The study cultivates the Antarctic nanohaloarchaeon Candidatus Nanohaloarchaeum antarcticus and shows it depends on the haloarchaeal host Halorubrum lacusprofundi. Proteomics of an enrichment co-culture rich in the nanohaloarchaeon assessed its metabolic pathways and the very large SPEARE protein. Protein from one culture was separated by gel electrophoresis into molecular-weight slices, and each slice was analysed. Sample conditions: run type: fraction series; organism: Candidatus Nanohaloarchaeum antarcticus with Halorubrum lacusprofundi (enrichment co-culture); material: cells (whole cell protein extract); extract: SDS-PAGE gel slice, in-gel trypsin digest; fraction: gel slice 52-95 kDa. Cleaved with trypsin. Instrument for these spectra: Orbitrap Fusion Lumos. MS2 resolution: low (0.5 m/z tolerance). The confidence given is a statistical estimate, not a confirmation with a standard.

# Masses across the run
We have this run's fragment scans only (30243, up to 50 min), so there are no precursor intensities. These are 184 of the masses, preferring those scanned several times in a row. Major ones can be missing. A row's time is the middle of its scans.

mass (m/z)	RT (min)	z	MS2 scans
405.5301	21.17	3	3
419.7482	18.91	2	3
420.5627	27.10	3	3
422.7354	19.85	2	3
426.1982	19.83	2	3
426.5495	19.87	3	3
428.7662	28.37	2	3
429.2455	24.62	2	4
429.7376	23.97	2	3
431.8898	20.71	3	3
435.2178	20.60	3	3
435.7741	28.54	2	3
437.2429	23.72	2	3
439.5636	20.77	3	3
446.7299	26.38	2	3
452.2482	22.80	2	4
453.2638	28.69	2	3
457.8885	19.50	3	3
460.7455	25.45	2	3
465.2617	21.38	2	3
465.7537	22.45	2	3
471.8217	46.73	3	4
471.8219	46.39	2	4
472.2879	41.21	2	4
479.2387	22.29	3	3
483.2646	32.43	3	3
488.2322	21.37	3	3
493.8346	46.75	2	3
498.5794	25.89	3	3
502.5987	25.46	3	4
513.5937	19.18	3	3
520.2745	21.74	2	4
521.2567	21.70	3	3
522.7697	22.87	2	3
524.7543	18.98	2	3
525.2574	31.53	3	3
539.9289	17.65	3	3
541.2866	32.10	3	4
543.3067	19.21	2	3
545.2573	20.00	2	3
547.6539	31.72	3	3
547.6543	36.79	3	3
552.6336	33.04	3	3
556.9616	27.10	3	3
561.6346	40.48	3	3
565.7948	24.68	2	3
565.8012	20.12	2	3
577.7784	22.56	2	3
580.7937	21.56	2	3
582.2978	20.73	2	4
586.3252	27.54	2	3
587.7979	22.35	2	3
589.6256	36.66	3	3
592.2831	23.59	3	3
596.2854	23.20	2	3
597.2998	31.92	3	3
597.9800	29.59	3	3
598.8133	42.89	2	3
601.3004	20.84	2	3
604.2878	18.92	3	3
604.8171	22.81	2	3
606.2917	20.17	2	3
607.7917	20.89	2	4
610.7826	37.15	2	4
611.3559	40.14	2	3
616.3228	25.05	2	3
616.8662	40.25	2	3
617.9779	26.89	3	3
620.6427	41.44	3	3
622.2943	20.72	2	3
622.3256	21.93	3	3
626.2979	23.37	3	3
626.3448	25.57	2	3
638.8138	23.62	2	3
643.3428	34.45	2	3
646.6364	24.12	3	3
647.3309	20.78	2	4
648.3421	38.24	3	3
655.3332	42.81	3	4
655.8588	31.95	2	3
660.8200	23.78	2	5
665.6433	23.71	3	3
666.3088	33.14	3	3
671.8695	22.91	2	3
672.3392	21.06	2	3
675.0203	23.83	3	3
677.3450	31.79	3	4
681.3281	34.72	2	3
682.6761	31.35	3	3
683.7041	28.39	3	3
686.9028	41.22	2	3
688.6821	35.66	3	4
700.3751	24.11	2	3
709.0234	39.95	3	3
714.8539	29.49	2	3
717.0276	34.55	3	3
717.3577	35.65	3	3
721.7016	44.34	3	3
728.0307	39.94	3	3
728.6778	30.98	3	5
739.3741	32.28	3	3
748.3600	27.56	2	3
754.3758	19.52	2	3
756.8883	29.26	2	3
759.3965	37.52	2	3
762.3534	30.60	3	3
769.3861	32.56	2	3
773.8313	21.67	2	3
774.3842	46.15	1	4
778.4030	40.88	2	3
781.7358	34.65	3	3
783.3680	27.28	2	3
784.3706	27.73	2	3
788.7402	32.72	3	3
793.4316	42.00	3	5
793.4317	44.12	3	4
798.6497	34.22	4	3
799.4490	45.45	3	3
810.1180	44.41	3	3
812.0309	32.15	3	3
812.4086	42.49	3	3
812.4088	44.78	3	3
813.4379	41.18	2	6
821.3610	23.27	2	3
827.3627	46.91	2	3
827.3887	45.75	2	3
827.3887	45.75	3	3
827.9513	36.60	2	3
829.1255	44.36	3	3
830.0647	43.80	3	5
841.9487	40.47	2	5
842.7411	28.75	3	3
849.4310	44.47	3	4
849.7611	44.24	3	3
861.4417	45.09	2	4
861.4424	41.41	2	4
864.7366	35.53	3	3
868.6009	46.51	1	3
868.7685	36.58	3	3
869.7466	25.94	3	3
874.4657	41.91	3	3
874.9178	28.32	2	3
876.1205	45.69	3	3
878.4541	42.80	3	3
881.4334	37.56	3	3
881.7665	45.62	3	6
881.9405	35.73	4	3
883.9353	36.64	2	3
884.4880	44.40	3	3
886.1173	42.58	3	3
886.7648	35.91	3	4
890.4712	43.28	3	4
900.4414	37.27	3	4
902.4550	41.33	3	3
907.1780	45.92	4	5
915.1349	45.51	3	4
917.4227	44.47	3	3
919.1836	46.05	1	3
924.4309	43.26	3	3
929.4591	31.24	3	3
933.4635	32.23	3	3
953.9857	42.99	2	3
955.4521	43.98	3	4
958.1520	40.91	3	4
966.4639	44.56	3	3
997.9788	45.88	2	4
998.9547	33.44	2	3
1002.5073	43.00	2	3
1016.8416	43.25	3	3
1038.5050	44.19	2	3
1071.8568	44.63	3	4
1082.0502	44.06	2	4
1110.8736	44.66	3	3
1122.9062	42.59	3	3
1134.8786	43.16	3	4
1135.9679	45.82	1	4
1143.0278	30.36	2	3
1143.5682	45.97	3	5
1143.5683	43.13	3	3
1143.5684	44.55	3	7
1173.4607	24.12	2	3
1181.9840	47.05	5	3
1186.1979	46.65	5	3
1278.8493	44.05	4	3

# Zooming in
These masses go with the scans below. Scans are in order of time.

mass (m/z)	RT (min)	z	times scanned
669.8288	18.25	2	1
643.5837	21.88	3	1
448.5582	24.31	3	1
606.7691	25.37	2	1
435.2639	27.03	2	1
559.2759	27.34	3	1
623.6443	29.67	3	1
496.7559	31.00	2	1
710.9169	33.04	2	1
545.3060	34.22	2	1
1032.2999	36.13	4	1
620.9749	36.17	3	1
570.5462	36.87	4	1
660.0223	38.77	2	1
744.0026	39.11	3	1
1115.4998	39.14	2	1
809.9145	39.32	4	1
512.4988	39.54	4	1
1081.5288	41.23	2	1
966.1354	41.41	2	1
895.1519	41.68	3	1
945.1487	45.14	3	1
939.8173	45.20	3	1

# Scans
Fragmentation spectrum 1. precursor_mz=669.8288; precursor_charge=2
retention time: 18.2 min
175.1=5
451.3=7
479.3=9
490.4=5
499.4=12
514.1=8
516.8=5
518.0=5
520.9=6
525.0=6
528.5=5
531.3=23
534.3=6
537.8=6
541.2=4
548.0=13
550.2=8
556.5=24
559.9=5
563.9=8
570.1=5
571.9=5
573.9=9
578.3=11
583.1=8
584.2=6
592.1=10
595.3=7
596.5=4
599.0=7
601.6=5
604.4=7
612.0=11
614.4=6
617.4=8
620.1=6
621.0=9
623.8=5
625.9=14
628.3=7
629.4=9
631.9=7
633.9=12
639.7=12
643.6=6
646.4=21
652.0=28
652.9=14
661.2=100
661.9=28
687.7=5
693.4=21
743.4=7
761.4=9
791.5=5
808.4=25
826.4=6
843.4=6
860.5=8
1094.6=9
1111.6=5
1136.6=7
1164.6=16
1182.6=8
Peptide call: VQNHVDDARER
How sure: almost certain, 99%
Fragment matches: 175.1 y(1); 451.3 a(4); 479.3 b(4); 499.4 y(8) 2+; 531.3 y(4); 556.5 y(9) 2+; 578.3 b(5); 583.1 b(10) 2+; 628.3 y(5)-H2O; 629.4 y(5)-NH3; 646.4 y(5); 661.2 prec-H2O 2+; 693.4 b(6); 743.4 y(6)-H2O; 761.4 y(6); 791.5 b(7)-NH3; 808.4 b(7); 843.4 y(7)-NH3; 860.5 y(7); 1094.6 y(9)-NH3; 1111.6 y(9); 1136.6 a(10); 1164.6 b(10)

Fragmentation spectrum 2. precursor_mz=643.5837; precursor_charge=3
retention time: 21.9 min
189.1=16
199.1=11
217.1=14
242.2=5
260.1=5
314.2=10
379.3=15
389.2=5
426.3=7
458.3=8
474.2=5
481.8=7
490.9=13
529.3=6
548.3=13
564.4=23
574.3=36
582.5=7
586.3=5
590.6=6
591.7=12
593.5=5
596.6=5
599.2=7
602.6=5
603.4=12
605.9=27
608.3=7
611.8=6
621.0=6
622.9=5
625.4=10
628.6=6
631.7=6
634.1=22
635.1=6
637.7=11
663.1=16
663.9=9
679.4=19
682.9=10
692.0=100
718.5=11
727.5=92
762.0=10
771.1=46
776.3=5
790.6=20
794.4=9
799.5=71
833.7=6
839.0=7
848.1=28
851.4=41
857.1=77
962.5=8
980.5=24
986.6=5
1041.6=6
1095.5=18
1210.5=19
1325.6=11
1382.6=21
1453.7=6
Peptide call: DTDGSAGDDDEGDDGKGFR
How sure: almost certain, 99%
Fragment matches: 189.1 a(2); 199.1 b(2)-H2O; 217.1 b(2); 314.2 b(3)-H2O; 379.3 y(3); 389.2 b(4); 426.3 y(8) 2+; 481.8 y(9)-H2O 2+; 490.9 y(9) 2+; 529.3 b(6)-H2O; 548.3 y(10) 2+; 564.4 y(5); 586.3 b(7)-H2O; 605.9 y(11) 2+; 637.7 prec-H2O 3+; 663.1 y(12) 2+; 679.4 y(6); 682.9 y(13)-H2O 2+; 692.0 y(13) 2+; 718.5 y(14)-H2O 2+; 727.5 y(14) 2+; 762.0 y(15)-H2O 2+; 771.1 y(15) 2+; 790.6 y(16)-H2O 2+; 794.4 y(7); 799.5 y(16) 2+; 848.1 y(17)-H2O 2+; 851.4 y(8); 857.1 y(17) 2+; 962.5 y(9)-H2O; 980.5 y(9); 1095.5 y(10); 1210.5 y(11); 1325.6 y(12); 1382.6 y(13); 1453.7 y(14)

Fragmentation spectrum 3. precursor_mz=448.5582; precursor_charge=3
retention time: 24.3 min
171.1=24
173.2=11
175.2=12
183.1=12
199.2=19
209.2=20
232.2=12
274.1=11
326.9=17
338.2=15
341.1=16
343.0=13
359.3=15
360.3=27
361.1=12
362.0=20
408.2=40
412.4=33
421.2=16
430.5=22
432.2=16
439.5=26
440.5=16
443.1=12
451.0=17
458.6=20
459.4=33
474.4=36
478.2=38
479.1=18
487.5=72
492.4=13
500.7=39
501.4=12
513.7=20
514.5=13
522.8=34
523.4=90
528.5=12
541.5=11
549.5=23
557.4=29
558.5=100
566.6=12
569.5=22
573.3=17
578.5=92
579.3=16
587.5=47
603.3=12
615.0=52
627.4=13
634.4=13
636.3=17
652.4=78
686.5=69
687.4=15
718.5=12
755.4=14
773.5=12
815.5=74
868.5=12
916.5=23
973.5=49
Peptide call: GIEAGTYEYKGR
How sure: almost certain, 99%
Fragment matches: 171.1 b(2); 175.2 y(1); 232.2 y(2); 326.9 y(5) 2+; 360.3 y(3); 408.2 y(6) 2+; 487.5 y(8) 2+; 522.8 y(9) 2+; 523.4 y(4); 587.5 y(10) 2+; 652.4 y(5); 815.5 y(6); 916.5 y(7); 973.5 y(8)

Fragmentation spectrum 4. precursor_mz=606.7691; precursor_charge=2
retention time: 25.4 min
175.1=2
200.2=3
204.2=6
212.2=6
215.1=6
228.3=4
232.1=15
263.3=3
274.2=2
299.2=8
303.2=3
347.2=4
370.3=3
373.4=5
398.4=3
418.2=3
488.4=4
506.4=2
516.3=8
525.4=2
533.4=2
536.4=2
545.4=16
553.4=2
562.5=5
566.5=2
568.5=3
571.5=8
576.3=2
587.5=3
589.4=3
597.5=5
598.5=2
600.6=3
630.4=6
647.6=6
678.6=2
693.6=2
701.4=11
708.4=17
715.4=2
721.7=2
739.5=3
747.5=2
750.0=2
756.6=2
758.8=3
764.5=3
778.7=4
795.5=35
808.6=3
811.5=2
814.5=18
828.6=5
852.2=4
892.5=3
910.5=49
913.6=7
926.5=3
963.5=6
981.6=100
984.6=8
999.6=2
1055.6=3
Peptide call: AC(cam)ADSYGDVVR
How sure: almost certain, 99%
Fragment matches: 175.1 y(1); 204.2 a(2); 232.1 b(2); 274.2 y(2); 303.2 b(3); 373.4 y(3); 418.2 b(4); 488.4 y(4); 545.4 y(5); 708.4 y(6); 795.5 y(7); 892.5 y(8)-H2O; 910.5 y(8); 963.5 y(9)-H2O; 981.6 y(9)

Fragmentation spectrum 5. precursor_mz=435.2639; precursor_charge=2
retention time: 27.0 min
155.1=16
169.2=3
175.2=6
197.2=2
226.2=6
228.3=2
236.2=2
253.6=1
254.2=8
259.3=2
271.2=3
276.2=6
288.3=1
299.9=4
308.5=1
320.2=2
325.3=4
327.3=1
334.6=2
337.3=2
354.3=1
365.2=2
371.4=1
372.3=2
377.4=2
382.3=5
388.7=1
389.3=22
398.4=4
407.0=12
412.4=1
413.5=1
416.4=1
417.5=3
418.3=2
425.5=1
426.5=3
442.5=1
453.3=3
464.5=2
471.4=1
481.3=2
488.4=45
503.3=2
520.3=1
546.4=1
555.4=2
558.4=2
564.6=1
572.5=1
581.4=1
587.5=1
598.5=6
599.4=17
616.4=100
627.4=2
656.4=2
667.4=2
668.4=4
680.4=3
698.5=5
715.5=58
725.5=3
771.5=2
Peptide call: GPVQVLTR
How sure: almost certain, 99%
Fragment matches: 155.1 b(2); 175.2 y(1); 226.2 a(3); 254.2 b(3); 259.3 y(2)-NH3; 276.2 y(2); 365.2 b(4)-NH3; 372.3 y(3)-NH3; 382.3 b(4); 389.3 y(3); 407.0 y(7) 2+; 453.3 a(5); 481.3 b(5); 488.4 y(4); 598.5 y(5)-H2O; 599.4 y(5)-NH3; 616.4 y(5); 698.5 y(6)-NH3; 715.5 y(6)

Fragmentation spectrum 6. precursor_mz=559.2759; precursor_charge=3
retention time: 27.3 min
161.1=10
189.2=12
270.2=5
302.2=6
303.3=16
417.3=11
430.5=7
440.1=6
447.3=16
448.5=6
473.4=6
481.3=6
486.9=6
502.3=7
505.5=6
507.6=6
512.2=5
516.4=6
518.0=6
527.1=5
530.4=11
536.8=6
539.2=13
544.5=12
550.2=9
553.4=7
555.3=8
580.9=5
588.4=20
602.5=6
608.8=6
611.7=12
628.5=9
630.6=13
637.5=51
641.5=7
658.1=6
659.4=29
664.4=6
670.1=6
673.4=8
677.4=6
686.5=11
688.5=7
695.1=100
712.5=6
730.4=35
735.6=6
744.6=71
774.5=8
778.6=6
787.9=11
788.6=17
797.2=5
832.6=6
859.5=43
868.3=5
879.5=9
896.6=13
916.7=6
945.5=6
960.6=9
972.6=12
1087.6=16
Peptide call: TSVDGEDIEAAGLDKR
How sure: almost certain, 99%
Fragment matches: 161.1 a(2); 189.2 b(2); 270.2 b(3)-H2O; 303.3 y(2); 430.5 y(8) 2+; 486.9 y(9) 2+; 544.5 y(10) 2+; 588.4 y(5); 608.8 y(11) 2+; 628.5 y(12)-H2O 2+; 637.5 y(12) 2+; 659.4 y(6); 695.1 y(13) 2+; 712.5 y(7)-H2O; 730.4 y(7); 744.6 y(14) 2+; 787.9 y(15) 2+; 859.5 y(8); 972.6 y(9); 1087.6 y(10)

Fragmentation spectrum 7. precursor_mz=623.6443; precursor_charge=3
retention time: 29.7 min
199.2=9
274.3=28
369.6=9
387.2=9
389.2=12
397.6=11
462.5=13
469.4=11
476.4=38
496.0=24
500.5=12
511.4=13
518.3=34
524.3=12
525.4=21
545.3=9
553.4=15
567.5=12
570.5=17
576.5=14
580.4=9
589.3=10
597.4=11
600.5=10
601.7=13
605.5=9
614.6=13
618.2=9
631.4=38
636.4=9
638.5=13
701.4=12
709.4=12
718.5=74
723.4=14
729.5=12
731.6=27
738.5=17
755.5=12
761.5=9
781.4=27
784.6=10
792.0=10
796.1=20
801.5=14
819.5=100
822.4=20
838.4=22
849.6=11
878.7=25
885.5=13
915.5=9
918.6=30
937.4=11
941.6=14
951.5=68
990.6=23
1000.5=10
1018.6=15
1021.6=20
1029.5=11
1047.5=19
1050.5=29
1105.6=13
Peptide call: IGPC(cam)HASVEVTSIEDVR
How sure: almost certain, 99%
Fragment matches: 274.3 y(2); 389.2 y(3); 476.4 b(9) 2+; 518.3 y(4); 524.3 y(9) 2+; 576.5 b(11) 2+; 631.4 y(5); 636.4 b(6); 701.4 y(6)-NH3; 718.5 y(6); 723.4 b(7); 801.5 y(14) 2+ or y(7)-H2O; 819.5 y(7); 822.4 b(8); 878.7 y(16) 2+; 918.6 y(8); 951.5 b(9); 1047.5 y(9); 1050.5 b(10)

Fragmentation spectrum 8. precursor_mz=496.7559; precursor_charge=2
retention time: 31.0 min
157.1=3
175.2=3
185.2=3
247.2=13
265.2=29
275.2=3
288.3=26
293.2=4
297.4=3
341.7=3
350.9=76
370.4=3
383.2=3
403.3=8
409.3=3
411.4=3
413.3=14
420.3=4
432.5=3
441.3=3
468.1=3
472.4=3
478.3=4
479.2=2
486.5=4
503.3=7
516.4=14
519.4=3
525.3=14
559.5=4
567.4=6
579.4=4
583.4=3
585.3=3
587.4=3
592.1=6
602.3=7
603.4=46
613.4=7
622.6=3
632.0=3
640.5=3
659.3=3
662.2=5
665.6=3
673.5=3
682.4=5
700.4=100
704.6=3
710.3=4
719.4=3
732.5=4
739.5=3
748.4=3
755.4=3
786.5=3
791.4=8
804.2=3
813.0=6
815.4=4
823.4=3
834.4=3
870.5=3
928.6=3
Peptide call: EYPSLDLR
How sure: almost certain, 98%
Fragment matches: 157.1 y(1)-H2O; 175.2 y(1); 265.2 a(2); 275.2 b(2)-H2O; 288.3 y(2); 350.9 y(6) 2+; 403.3 y(3); 516.4 y(4); 585.3 y(5)-H2O; 603.4 y(5); 682.4 y(6)-H2O; 700.4 y(6)

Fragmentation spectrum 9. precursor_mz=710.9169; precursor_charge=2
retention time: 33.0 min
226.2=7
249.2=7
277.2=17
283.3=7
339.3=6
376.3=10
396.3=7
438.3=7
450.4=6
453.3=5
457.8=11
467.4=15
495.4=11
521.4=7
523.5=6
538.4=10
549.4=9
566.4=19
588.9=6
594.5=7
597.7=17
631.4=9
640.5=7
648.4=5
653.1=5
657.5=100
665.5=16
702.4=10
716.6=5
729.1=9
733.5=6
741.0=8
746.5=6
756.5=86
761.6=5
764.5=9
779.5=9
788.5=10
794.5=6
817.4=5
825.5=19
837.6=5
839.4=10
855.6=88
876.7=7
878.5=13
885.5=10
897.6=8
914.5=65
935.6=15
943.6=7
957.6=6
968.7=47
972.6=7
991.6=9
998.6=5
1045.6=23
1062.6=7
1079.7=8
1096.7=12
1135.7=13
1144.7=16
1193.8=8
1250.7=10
Peptide call: VAGPQLVVPISNAR
How sure: almost certain, 99%
Fragment matches: 453.3 b(5); 538.4 a(6); 549.4 b(6)-NH3; 566.4 b(6); 597.7 y(11) 2+; 640.5 y(6)-NH3; 648.4 b(7)-NH3; 657.5 y(6); 665.5 b(7); 746.5 b(8)-H2O; 756.5 y(7); 764.5 b(8); 837.6 y(8)-H2O; 855.6 y(8); 957.6 b(10)-NH3; 968.7 y(9); 1079.7 y(10)-NH3; 1096.7 y(10); 1193.8 y(11); 1250.7 y(12)

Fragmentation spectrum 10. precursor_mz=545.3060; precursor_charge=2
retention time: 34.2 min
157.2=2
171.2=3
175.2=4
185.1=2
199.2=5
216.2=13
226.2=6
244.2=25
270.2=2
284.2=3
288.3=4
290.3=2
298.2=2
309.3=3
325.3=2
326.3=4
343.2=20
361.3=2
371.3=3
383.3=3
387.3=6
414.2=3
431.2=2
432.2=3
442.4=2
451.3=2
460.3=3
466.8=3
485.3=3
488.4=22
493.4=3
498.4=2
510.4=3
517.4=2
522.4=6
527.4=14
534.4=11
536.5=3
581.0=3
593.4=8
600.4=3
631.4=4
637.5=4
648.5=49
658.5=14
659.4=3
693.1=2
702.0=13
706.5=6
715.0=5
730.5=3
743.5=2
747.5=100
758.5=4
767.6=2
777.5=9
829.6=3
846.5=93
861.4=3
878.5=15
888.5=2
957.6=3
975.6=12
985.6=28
Peptide call: NEVVNFVLR
How sure: almost certain, 99%
Fragment matches: 157.2 y(1)-H2O; 175.2 y(1); 216.2 a(2); 226.2 b(2)-H2O; 244.2 b(2); 270.2 y(2)-H2O; 288.3 y(2); 325.3 b(3)-H2O; 326.3 b(3)-NH3; 343.2 b(3); 387.3 y(3); 442.4 b(4); 488.4 y(8) 2+; 517.4 y(4)-NH3; 534.4 y(4); 631.4 y(5)-NH3; 648.5 y(5); 730.5 y(6)-NH3; 747.5 y(6); 829.6 y(7)-NH3; 846.5 y(7); 957.6 y(8)-H2O; 975.6 y(8)

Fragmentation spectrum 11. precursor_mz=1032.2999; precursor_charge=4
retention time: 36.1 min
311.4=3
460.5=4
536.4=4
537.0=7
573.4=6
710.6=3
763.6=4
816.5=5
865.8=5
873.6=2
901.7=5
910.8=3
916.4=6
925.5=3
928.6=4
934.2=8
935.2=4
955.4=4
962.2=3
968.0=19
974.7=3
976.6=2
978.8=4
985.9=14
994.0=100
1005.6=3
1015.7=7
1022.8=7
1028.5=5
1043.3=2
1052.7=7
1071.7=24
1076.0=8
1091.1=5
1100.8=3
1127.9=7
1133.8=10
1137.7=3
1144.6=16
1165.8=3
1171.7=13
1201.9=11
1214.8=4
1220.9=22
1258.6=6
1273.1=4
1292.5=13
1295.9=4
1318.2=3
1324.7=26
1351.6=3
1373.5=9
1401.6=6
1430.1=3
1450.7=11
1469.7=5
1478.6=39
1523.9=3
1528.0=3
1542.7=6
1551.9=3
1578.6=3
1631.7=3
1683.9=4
Peptide call: GVPGGVFDQDAKPITELDHTLVRPGGLSVVPTYHLPTSR
How sure: almost certain, 99%
Fragment matches: 311.4 b(4); 460.5 y(4); 573.4 y(5); 710.6 y(6); 873.6 y(7); 974.7 y(8); 1071.7 y(9); 1076.0 y(20) 2+; 1144.6 y(21) 2+; 1171.7 b(12); 1201.9 y(22) 2+; 1220.9 y(33) 3+; 1258.6 y(23) 2+; 1373.5 y(25) 2+; 1478.6 y(27) 2+; 1542.7 y(28) 2+

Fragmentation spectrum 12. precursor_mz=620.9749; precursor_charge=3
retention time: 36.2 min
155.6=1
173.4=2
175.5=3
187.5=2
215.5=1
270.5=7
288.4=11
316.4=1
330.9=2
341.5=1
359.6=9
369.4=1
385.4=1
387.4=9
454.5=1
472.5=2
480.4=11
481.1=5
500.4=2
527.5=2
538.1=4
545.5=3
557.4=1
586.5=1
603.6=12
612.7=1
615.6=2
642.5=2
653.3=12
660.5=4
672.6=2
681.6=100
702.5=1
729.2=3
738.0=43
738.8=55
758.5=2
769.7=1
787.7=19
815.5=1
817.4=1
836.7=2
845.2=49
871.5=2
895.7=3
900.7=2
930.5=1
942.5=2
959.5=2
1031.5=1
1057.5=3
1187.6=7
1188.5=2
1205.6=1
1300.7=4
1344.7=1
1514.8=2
Peptide call: ATDVIGVMDALDDRVDR
How sure: almost certain, 99%
Fragment matches: 173.4 b(2); 175.5 y(1); 270.5 b(3)-H2O; 288.4 b(3); 330.9 y(5) 2+; 387.4 b(4); 472.5 a(5); 480.4 y(8) 2+; 538.1 y(9) 2+; 545.5 y(4); 603.6 y(10) 2+; 653.3 y(11) 2+; 660.5 y(5); 681.6 y(12) 2+; 729.2 y(13)-H2O 2+; 738.0 y(13) 2+; 758.5 y(6)-NH3; 787.7 b(8) or y(14) 2+; 845.2 y(15) 2+; 895.7 y(16) 2+

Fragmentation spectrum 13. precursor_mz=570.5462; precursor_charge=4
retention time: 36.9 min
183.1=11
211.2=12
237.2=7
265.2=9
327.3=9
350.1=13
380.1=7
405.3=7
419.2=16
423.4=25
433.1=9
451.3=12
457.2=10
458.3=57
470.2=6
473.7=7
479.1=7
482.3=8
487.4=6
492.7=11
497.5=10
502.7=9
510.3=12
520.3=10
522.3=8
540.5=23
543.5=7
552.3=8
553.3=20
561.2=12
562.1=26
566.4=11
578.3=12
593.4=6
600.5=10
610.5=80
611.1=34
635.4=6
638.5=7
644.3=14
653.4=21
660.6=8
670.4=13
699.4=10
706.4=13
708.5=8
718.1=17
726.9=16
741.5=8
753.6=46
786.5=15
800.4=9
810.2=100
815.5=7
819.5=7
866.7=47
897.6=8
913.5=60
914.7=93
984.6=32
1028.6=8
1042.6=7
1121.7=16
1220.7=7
Peptide call: no confident match

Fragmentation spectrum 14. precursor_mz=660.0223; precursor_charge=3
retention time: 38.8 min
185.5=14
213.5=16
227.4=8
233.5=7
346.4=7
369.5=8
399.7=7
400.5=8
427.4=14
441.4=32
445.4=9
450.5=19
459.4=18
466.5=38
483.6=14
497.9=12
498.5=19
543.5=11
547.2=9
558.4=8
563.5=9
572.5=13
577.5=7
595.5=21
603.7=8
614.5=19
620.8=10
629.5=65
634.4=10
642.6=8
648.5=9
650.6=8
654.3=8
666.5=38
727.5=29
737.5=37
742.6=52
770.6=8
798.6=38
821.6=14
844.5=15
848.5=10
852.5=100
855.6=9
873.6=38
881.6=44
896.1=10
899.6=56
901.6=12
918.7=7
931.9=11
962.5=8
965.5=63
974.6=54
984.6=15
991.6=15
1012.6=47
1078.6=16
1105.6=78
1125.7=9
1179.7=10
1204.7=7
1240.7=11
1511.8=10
Peptide call: TRVADALATLLDAAEPHGR isolated at M+1
How sure: almost certain, 99%
Fragment matches: 185.5 y(3) 2+; 369.5 y(7) 2+; 399.7 b(8) 2+; 441.4 b(9)-H2O 2+; 450.5 b(9) 2+; 466.5 y(4); 483.6 y(9) 2+; 543.5 b(5); 563.5 b(11) 2+; 577.5 y(5)-H2O; 595.5 y(5); 614.5 b(6); 648.5 y(6)-H2O; 666.5 y(6); 727.5 b(7); 737.5 y(7); 770.6 a(8); 798.6 b(8); 852.5 y(8); 873.6 b(17) 2+; 881.6 b(9)-H2O; 899.6 b(9); 965.5 y(9); 1012.6 b(10); 1078.6 y(10); 1125.7 b(11); 1179.7 y(11); 1240.7 b(12); 1511.8 b(15)

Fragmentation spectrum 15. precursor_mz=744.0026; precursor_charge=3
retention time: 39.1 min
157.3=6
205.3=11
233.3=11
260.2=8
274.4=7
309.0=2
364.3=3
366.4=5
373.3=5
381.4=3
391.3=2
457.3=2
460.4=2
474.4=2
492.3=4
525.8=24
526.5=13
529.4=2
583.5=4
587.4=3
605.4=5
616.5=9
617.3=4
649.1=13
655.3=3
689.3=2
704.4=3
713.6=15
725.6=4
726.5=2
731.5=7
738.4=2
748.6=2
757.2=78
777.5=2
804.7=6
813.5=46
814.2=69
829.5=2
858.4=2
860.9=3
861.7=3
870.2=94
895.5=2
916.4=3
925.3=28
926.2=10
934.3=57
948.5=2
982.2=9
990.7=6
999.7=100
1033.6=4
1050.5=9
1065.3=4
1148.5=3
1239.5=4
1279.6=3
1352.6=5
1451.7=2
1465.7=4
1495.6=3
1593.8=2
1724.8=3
Peptide call: TMMQLLSEMDGFDDRGEVR
How sure: almost certain, 98%
Fragment matches: 157.3 y(1)-H2O; 205.3 a(2); 233.3 b(2); 274.4 y(2); 309.0 y(5) 2+; 364.3 b(3); 366.4 y(6) 2+; 460.4 y(4); 474.4 b(4)-H2O; 492.3 b(4); 525.8 y(9) 2+; 583.5 y(10) 2+; 587.4 b(5)-H2O; 605.4 b(5); 616.5 y(5); 617.3 y(5) M+1; 649.1 y(11) 2+; 713.6 y(12) 2+; 731.5 y(6); 757.2 y(13) 2+; 777.5 a(7); 804.7 y(14)-H2O 2+; 813.5 y(14) 2+; 829.5 y(7)-NH3; 870.2 y(15) 2+; 916.4 b(8)-H2O; 925.3 y(16)-H2O 2+; 934.3 y(16) 2+; 990.7 y(17)-H2O 2+; 999.7 y(17) 2+; 1033.6 y(9)-NH3; 1050.5 y(9); 1065.3 y(18) 2+; 1148.5 y(10)-NH3; 1279.6 y(11)-NH3; 1495.6 y(13)-NH3

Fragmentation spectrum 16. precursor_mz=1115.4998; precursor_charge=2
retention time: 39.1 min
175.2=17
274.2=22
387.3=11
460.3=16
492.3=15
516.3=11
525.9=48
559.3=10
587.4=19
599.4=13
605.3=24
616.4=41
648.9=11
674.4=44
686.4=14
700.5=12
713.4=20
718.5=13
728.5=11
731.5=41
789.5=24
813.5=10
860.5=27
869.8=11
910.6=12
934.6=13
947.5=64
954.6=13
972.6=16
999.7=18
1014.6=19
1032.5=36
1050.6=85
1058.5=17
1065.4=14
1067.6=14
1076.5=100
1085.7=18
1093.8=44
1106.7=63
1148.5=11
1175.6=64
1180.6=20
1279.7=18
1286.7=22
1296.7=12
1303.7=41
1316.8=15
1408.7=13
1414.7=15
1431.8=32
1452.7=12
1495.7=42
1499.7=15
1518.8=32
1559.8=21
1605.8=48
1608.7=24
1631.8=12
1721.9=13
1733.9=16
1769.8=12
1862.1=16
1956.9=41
The same neutral mass as scan 15, in a different charge state and at about the same time. Shared peaks include scan 15's y(4), y(5), y(6), y(9), y(9) 2+, y(11) 2+, y(14) 2+ and y(17) 2+.
Peptide call: TMMQLLSEMDGFDDRGEVR
How sure: almost certain, 99%
Fragment matches: 175.2 y(1); 274.2 y(2); 460.3 y(4); 492.3 b(4); 525.9 y(9) 2+; 587.4 b(5)-H2O; 599.4 y(5)-NH3; 605.3 b(5); 616.4 y(5); 648.9 y(11) 2+; 700.5 b(6)-H2O; 713.4 y(6)-H2O or y(12) 2+; 718.5 b(6); 731.5 y(6); 813.5 y(14) 2+; 934.6 b(8); 999.7 y(17) 2+; 1050.6 y(9); 1065.4 y(18) 2+ or b(9); 1106.7 prec-H2O 2+; 1148.5 y(10)-NH3; 1180.6 b(10); 1279.7 y(11)-NH3; 1296.7 y(11); 1408.7 y(12)-NH3; 1499.7 b(13); 1608.7 y(14)-NH3; 1721.9 y(15)-NH3; 1956.9 b(17)

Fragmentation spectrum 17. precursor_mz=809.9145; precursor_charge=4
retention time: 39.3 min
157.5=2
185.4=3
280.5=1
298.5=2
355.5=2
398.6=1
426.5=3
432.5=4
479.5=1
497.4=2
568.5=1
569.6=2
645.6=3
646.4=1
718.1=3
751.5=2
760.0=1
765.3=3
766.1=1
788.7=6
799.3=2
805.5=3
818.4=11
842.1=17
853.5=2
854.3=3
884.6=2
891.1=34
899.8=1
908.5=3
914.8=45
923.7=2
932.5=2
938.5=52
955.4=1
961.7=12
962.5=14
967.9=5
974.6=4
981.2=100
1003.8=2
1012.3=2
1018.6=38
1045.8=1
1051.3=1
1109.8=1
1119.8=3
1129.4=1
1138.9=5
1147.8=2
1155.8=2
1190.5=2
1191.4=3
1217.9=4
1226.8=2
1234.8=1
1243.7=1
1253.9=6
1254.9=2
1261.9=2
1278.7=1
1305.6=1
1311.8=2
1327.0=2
Peptide call: SPLGAAAFAGTPFDIDRDRTAELLGFDGTVR
How sure: highly likely, 85%
Fragment matches: 185.4 b(2); 355.5 b(4); 426.5 b(5); 432.5 y(4); 645.6 y(17) 3+; 718.1 y(13) 2+; 765.3 y(20) 3+; 961.7 y(27) 3+; 967.9 y(17) 2+; 1018.6 y(29) 3+

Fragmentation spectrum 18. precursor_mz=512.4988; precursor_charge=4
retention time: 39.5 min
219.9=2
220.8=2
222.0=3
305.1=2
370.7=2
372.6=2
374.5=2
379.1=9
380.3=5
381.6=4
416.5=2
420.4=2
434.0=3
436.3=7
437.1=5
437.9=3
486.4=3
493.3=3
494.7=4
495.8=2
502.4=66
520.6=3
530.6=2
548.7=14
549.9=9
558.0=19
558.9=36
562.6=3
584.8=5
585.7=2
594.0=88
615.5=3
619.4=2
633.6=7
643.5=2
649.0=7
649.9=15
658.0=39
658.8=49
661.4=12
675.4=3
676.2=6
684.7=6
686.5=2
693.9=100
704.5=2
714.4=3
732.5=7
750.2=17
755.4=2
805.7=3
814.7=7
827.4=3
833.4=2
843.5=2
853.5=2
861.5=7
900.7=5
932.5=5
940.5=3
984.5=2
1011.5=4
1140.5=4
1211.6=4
Peptide call: FVGDEIAEAIMDATHRDR isolated at M+1
How sure: almost certain, 99%
Fragment matches: 558.0 y(9) 2+; 658.0 y(11) 2+; 661.4 b(6); 714.4 b(7)-H2O; 732.5 b(7); 750.2 y(13) 2+; 755.4 y(6); 814.7 y(14) 2+; 843.5 b(8)-H2O; 853.5 y(7)-NH3; 861.5 b(8); 900.7 y(16) 2+; 932.5 b(9); 984.5 y(8)-NH3

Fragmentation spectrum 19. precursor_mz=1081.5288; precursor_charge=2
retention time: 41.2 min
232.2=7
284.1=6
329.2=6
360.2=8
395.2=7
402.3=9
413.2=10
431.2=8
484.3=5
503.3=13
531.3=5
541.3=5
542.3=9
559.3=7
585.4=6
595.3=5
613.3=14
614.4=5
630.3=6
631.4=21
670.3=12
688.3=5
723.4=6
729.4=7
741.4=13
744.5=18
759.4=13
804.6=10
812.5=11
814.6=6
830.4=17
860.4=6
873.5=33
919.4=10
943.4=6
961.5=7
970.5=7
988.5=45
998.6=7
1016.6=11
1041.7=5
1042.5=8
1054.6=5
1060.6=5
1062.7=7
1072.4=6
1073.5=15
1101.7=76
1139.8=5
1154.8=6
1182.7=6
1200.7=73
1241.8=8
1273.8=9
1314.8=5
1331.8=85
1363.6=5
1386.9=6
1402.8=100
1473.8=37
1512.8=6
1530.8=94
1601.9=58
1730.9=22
Peptide call: EATEEAGAAMVLDEIQTGLGR isolated at M+1
How sure: almost certain, 99%
Fragment matches: 232.2 y(2); 284.1 b(3)-H2O; 402.3 y(4); 413.2 b(4)-H2O; 431.2 b(4); 503.3 y(5); 542.3 b(5)-H2O; 613.3 b(6)-H2O; 631.4 y(6) or b(6); 670.3 b(7)-H2O; 688.3 b(7); 741.4 b(8)-H2O; 744.5 y(7); 759.4 b(8); 812.5 b(9)-H2O; 830.4 b(9); 873.5 y(8); 943.4 b(10)-H2O; 961.5 b(10); 970.5 y(9)-H2O; 988.5 y(9); 1016.6 y(20) 2+; 1042.5 b(11)-H2O; 1060.6 b(11); 1101.7 y(10); 1182.7 y(11)-H2O; 1200.7 y(11); 1314.8 y(12)-NH3; 1331.8 y(12); 1402.8 y(13); 1473.8 y(14); 1530.8 y(15); 1601.9 y(16); 1730.9 y(17)

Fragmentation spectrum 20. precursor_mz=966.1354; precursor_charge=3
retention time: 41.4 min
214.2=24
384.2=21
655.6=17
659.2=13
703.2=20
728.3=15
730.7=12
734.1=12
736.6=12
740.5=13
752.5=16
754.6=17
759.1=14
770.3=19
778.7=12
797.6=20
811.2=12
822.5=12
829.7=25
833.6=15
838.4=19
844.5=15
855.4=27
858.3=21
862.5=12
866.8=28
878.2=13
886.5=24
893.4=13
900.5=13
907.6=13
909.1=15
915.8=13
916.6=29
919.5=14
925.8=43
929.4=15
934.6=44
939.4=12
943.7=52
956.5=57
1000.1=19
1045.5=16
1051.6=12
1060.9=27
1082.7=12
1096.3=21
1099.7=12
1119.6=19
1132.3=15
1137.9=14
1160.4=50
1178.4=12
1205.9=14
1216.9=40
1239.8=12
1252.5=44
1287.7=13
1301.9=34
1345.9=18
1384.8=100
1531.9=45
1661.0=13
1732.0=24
Peptide call: unknown

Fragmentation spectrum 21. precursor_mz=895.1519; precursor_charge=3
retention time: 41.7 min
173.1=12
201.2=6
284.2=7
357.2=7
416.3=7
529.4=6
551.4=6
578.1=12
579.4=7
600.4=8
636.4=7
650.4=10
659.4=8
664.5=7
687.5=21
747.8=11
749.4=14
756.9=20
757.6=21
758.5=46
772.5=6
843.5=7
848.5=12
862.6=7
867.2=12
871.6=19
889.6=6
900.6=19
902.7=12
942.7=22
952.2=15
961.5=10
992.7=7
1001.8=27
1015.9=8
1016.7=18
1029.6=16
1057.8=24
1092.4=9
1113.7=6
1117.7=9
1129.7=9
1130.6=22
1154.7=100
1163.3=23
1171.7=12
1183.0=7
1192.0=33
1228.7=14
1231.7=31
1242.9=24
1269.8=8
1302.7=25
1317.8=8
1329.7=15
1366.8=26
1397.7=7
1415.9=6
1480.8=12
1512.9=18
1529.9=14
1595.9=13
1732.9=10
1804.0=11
Peptide call: SLTGPLLVVAHDNPDPDAIASALGLAR
How sure: almost certain, 99%
Fragment matches: 173.1 a(2); 201.2 b(2); 284.2 b(3)-H2O; 416.3 y(4); 529.4 y(5); 551.4 b(6)-H2O; 578.1 y(12) 2+; 600.4 y(6); 650.4 b(13)-H2O 2+; 659.4 b(13) 2+; 664.5 b(7)-H2O; 687.5 y(7); 758.5 y(8); 867.2 y(17) 2+; 871.6 y(9); 902.7 y(18) 2+; 942.7 y(10); 952.2 y(19) 2+; 992.7 y(20)-H2O 2+; 1001.8 y(20) 2+; 1057.8 y(11) or y(21) 2+; 1154.7 y(12); 1163.3 y(23) 2+ or b(24) 2+; 1192.0 y(24) 2+; 1269.8 y(13); 1317.8 b(13); 1366.8 y(14); 1480.8 y(15); 1512.9 b(15)-NH3; 1529.9 b(15); 1595.9 y(16); 1732.9 y(17); 1804.0 y(18)

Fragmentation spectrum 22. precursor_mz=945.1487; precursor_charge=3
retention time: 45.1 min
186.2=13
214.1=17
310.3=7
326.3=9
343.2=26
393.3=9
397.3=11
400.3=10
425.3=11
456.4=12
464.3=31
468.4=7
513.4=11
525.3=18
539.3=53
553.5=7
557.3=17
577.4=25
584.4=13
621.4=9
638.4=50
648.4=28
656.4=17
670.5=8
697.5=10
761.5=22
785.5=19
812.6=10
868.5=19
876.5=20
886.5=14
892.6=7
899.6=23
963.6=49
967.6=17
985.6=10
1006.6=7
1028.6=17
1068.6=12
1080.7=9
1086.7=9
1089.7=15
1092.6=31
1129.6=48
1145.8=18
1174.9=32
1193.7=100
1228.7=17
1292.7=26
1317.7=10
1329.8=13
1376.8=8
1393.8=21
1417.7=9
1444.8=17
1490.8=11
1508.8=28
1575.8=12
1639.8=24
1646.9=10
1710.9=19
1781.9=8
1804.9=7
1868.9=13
Peptide call: NVELTVPVLSAAMDTVTESDLAIAM(ox)AR
How sure: almost certain, 99%
Fragment matches: 186.2 a(2); 214.1 b(2); 326.3 b(3)-NH3; 343.2 b(3); 393.3 y(3); 456.4 b(4); 464.3 y(4); 539.3 b(5)-H2O; 553.5 b(11)-H2O 2+; 557.3 b(5); 577.4 y(5); 638.4 b(6)-H2O; 648.4 y(6); 656.4 b(6); 697.5 y(13) 2+; 761.5 y(7); 876.5 y(8); 963.6 y(9); 1080.7 y(21)-H2O 2+; 1089.7 y(21) 2+; 1092.6 y(10); 1193.7 y(11); 1292.7 y(12); 1376.8 y(13)-NH3; 1393.8 y(13); 1490.8 y(14)-H2O; 1508.8 y(14); 1639.8 y(15); 1710.9 y(16); 1781.9 y(17); 1868.9 y(18)

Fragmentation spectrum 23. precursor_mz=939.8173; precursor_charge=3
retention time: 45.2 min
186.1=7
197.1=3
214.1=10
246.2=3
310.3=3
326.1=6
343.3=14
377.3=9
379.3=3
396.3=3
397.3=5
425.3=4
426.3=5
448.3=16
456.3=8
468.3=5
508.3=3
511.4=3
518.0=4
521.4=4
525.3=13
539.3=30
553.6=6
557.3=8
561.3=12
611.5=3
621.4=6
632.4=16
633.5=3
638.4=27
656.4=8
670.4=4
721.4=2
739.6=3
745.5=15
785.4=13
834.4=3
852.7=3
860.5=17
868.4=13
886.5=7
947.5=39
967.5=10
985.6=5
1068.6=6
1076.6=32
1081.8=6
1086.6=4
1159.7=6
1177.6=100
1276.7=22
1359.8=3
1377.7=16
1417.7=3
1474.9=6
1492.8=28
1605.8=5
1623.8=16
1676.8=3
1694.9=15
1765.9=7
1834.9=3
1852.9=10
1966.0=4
Compared with scan 22, this peptide measures about 15.99 Da lighter. Recurring here: that scan's b(2), b(3), b(4), b(5) and b(6). Moved by the same mass: scan 22's y(3) to 377.3, y(4) to 448.3, y(5) to 561.3, y(6) to 632.4, y(7) to 745.5.
Peptide call: NVELTVPVLSAAMDTVTESDLAIAMAR
How sure: almost certain, 99%
Fragment matches: 186.1 a(2); 197.1 b(2)-NH3; 214.1 b(2); 246.2 y(2); 326.1 b(3)-NH3; 343.3 b(3); 377.3 y(3); 448.3 y(4); 456.3 b(4); 539.3 b(5)-H2O; 557.3 b(5); 561.3 y(5); 632.4 y(6); 633.5 y(6) M+1; 638.4 b(6)-H2O; 656.4 b(6); 745.5 y(7); 834.4 b(8)-H2O; 852.7 b(8); 860.5 y(8); 947.5 y(9); 1076.6 y(10); 1081.8 y(21) 2+; 1159.7 y(11)-H2O; 1177.6 y(11); 1276.7 y(12); 1359.8 y(13)-H2O; 1377.7 y(13); 1474.9 y(14)-H2O; 1492.8 y(14); 1605.8 y(15)-H2O; 1623.8 y(15); 1676.8 y(16)-H2O; 1694.9 y(16); 1765.9 y(17); 1834.9 y(18)-H2O; 1852.9 y(18); 1966.0 y(19)

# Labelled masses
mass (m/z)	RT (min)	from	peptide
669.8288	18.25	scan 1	VQNHVDDARER
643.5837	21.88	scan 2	DTDGSAGDDDEGDDGKGFR
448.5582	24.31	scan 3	GIEAGTYEYKGR
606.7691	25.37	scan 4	AC(cam)ADSYGDVVR
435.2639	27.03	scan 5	GPVQVLTR
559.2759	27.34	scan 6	TSVDGEDIEAAGLDKR
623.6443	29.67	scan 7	IGPC(cam)HASVEVTSIEDVR
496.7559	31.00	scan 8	EYPSLDLR
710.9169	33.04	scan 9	VAGPQLVVPISNAR
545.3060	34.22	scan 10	NEVVNFVLR
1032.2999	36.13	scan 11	GVPGGVFDQDAKPITELDHTLVRPGGLSVVPTYHLPTSR
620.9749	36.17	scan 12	ATDVIGVMDALDDRVDR
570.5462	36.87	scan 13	unknown
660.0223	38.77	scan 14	TRVADALATLLDAAEPHGR isolated at M+1
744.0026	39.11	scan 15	TMMQLLSEMDGFDDRGEVR
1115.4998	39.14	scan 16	TMMQLLSEMDGFDDRGEVR
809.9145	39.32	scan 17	SPLGAAAFAGTPFDIDRDRTAELLGFDGTVR
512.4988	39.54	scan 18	FVGDEIAEAIMDATHRDR isolated at M+1
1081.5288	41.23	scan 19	EATEEAGAAMVLDEIQTGLGR isolated at M+1
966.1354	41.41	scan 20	unknown
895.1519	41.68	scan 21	SLTGPLLVVAHDNPDPDAIASALGLAR
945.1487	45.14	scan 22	NVELTVPVLSAAMDTVTESDLAIAM(ox)AR
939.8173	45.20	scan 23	NVELTVPVLSAAMDTVTESDLAIAMAR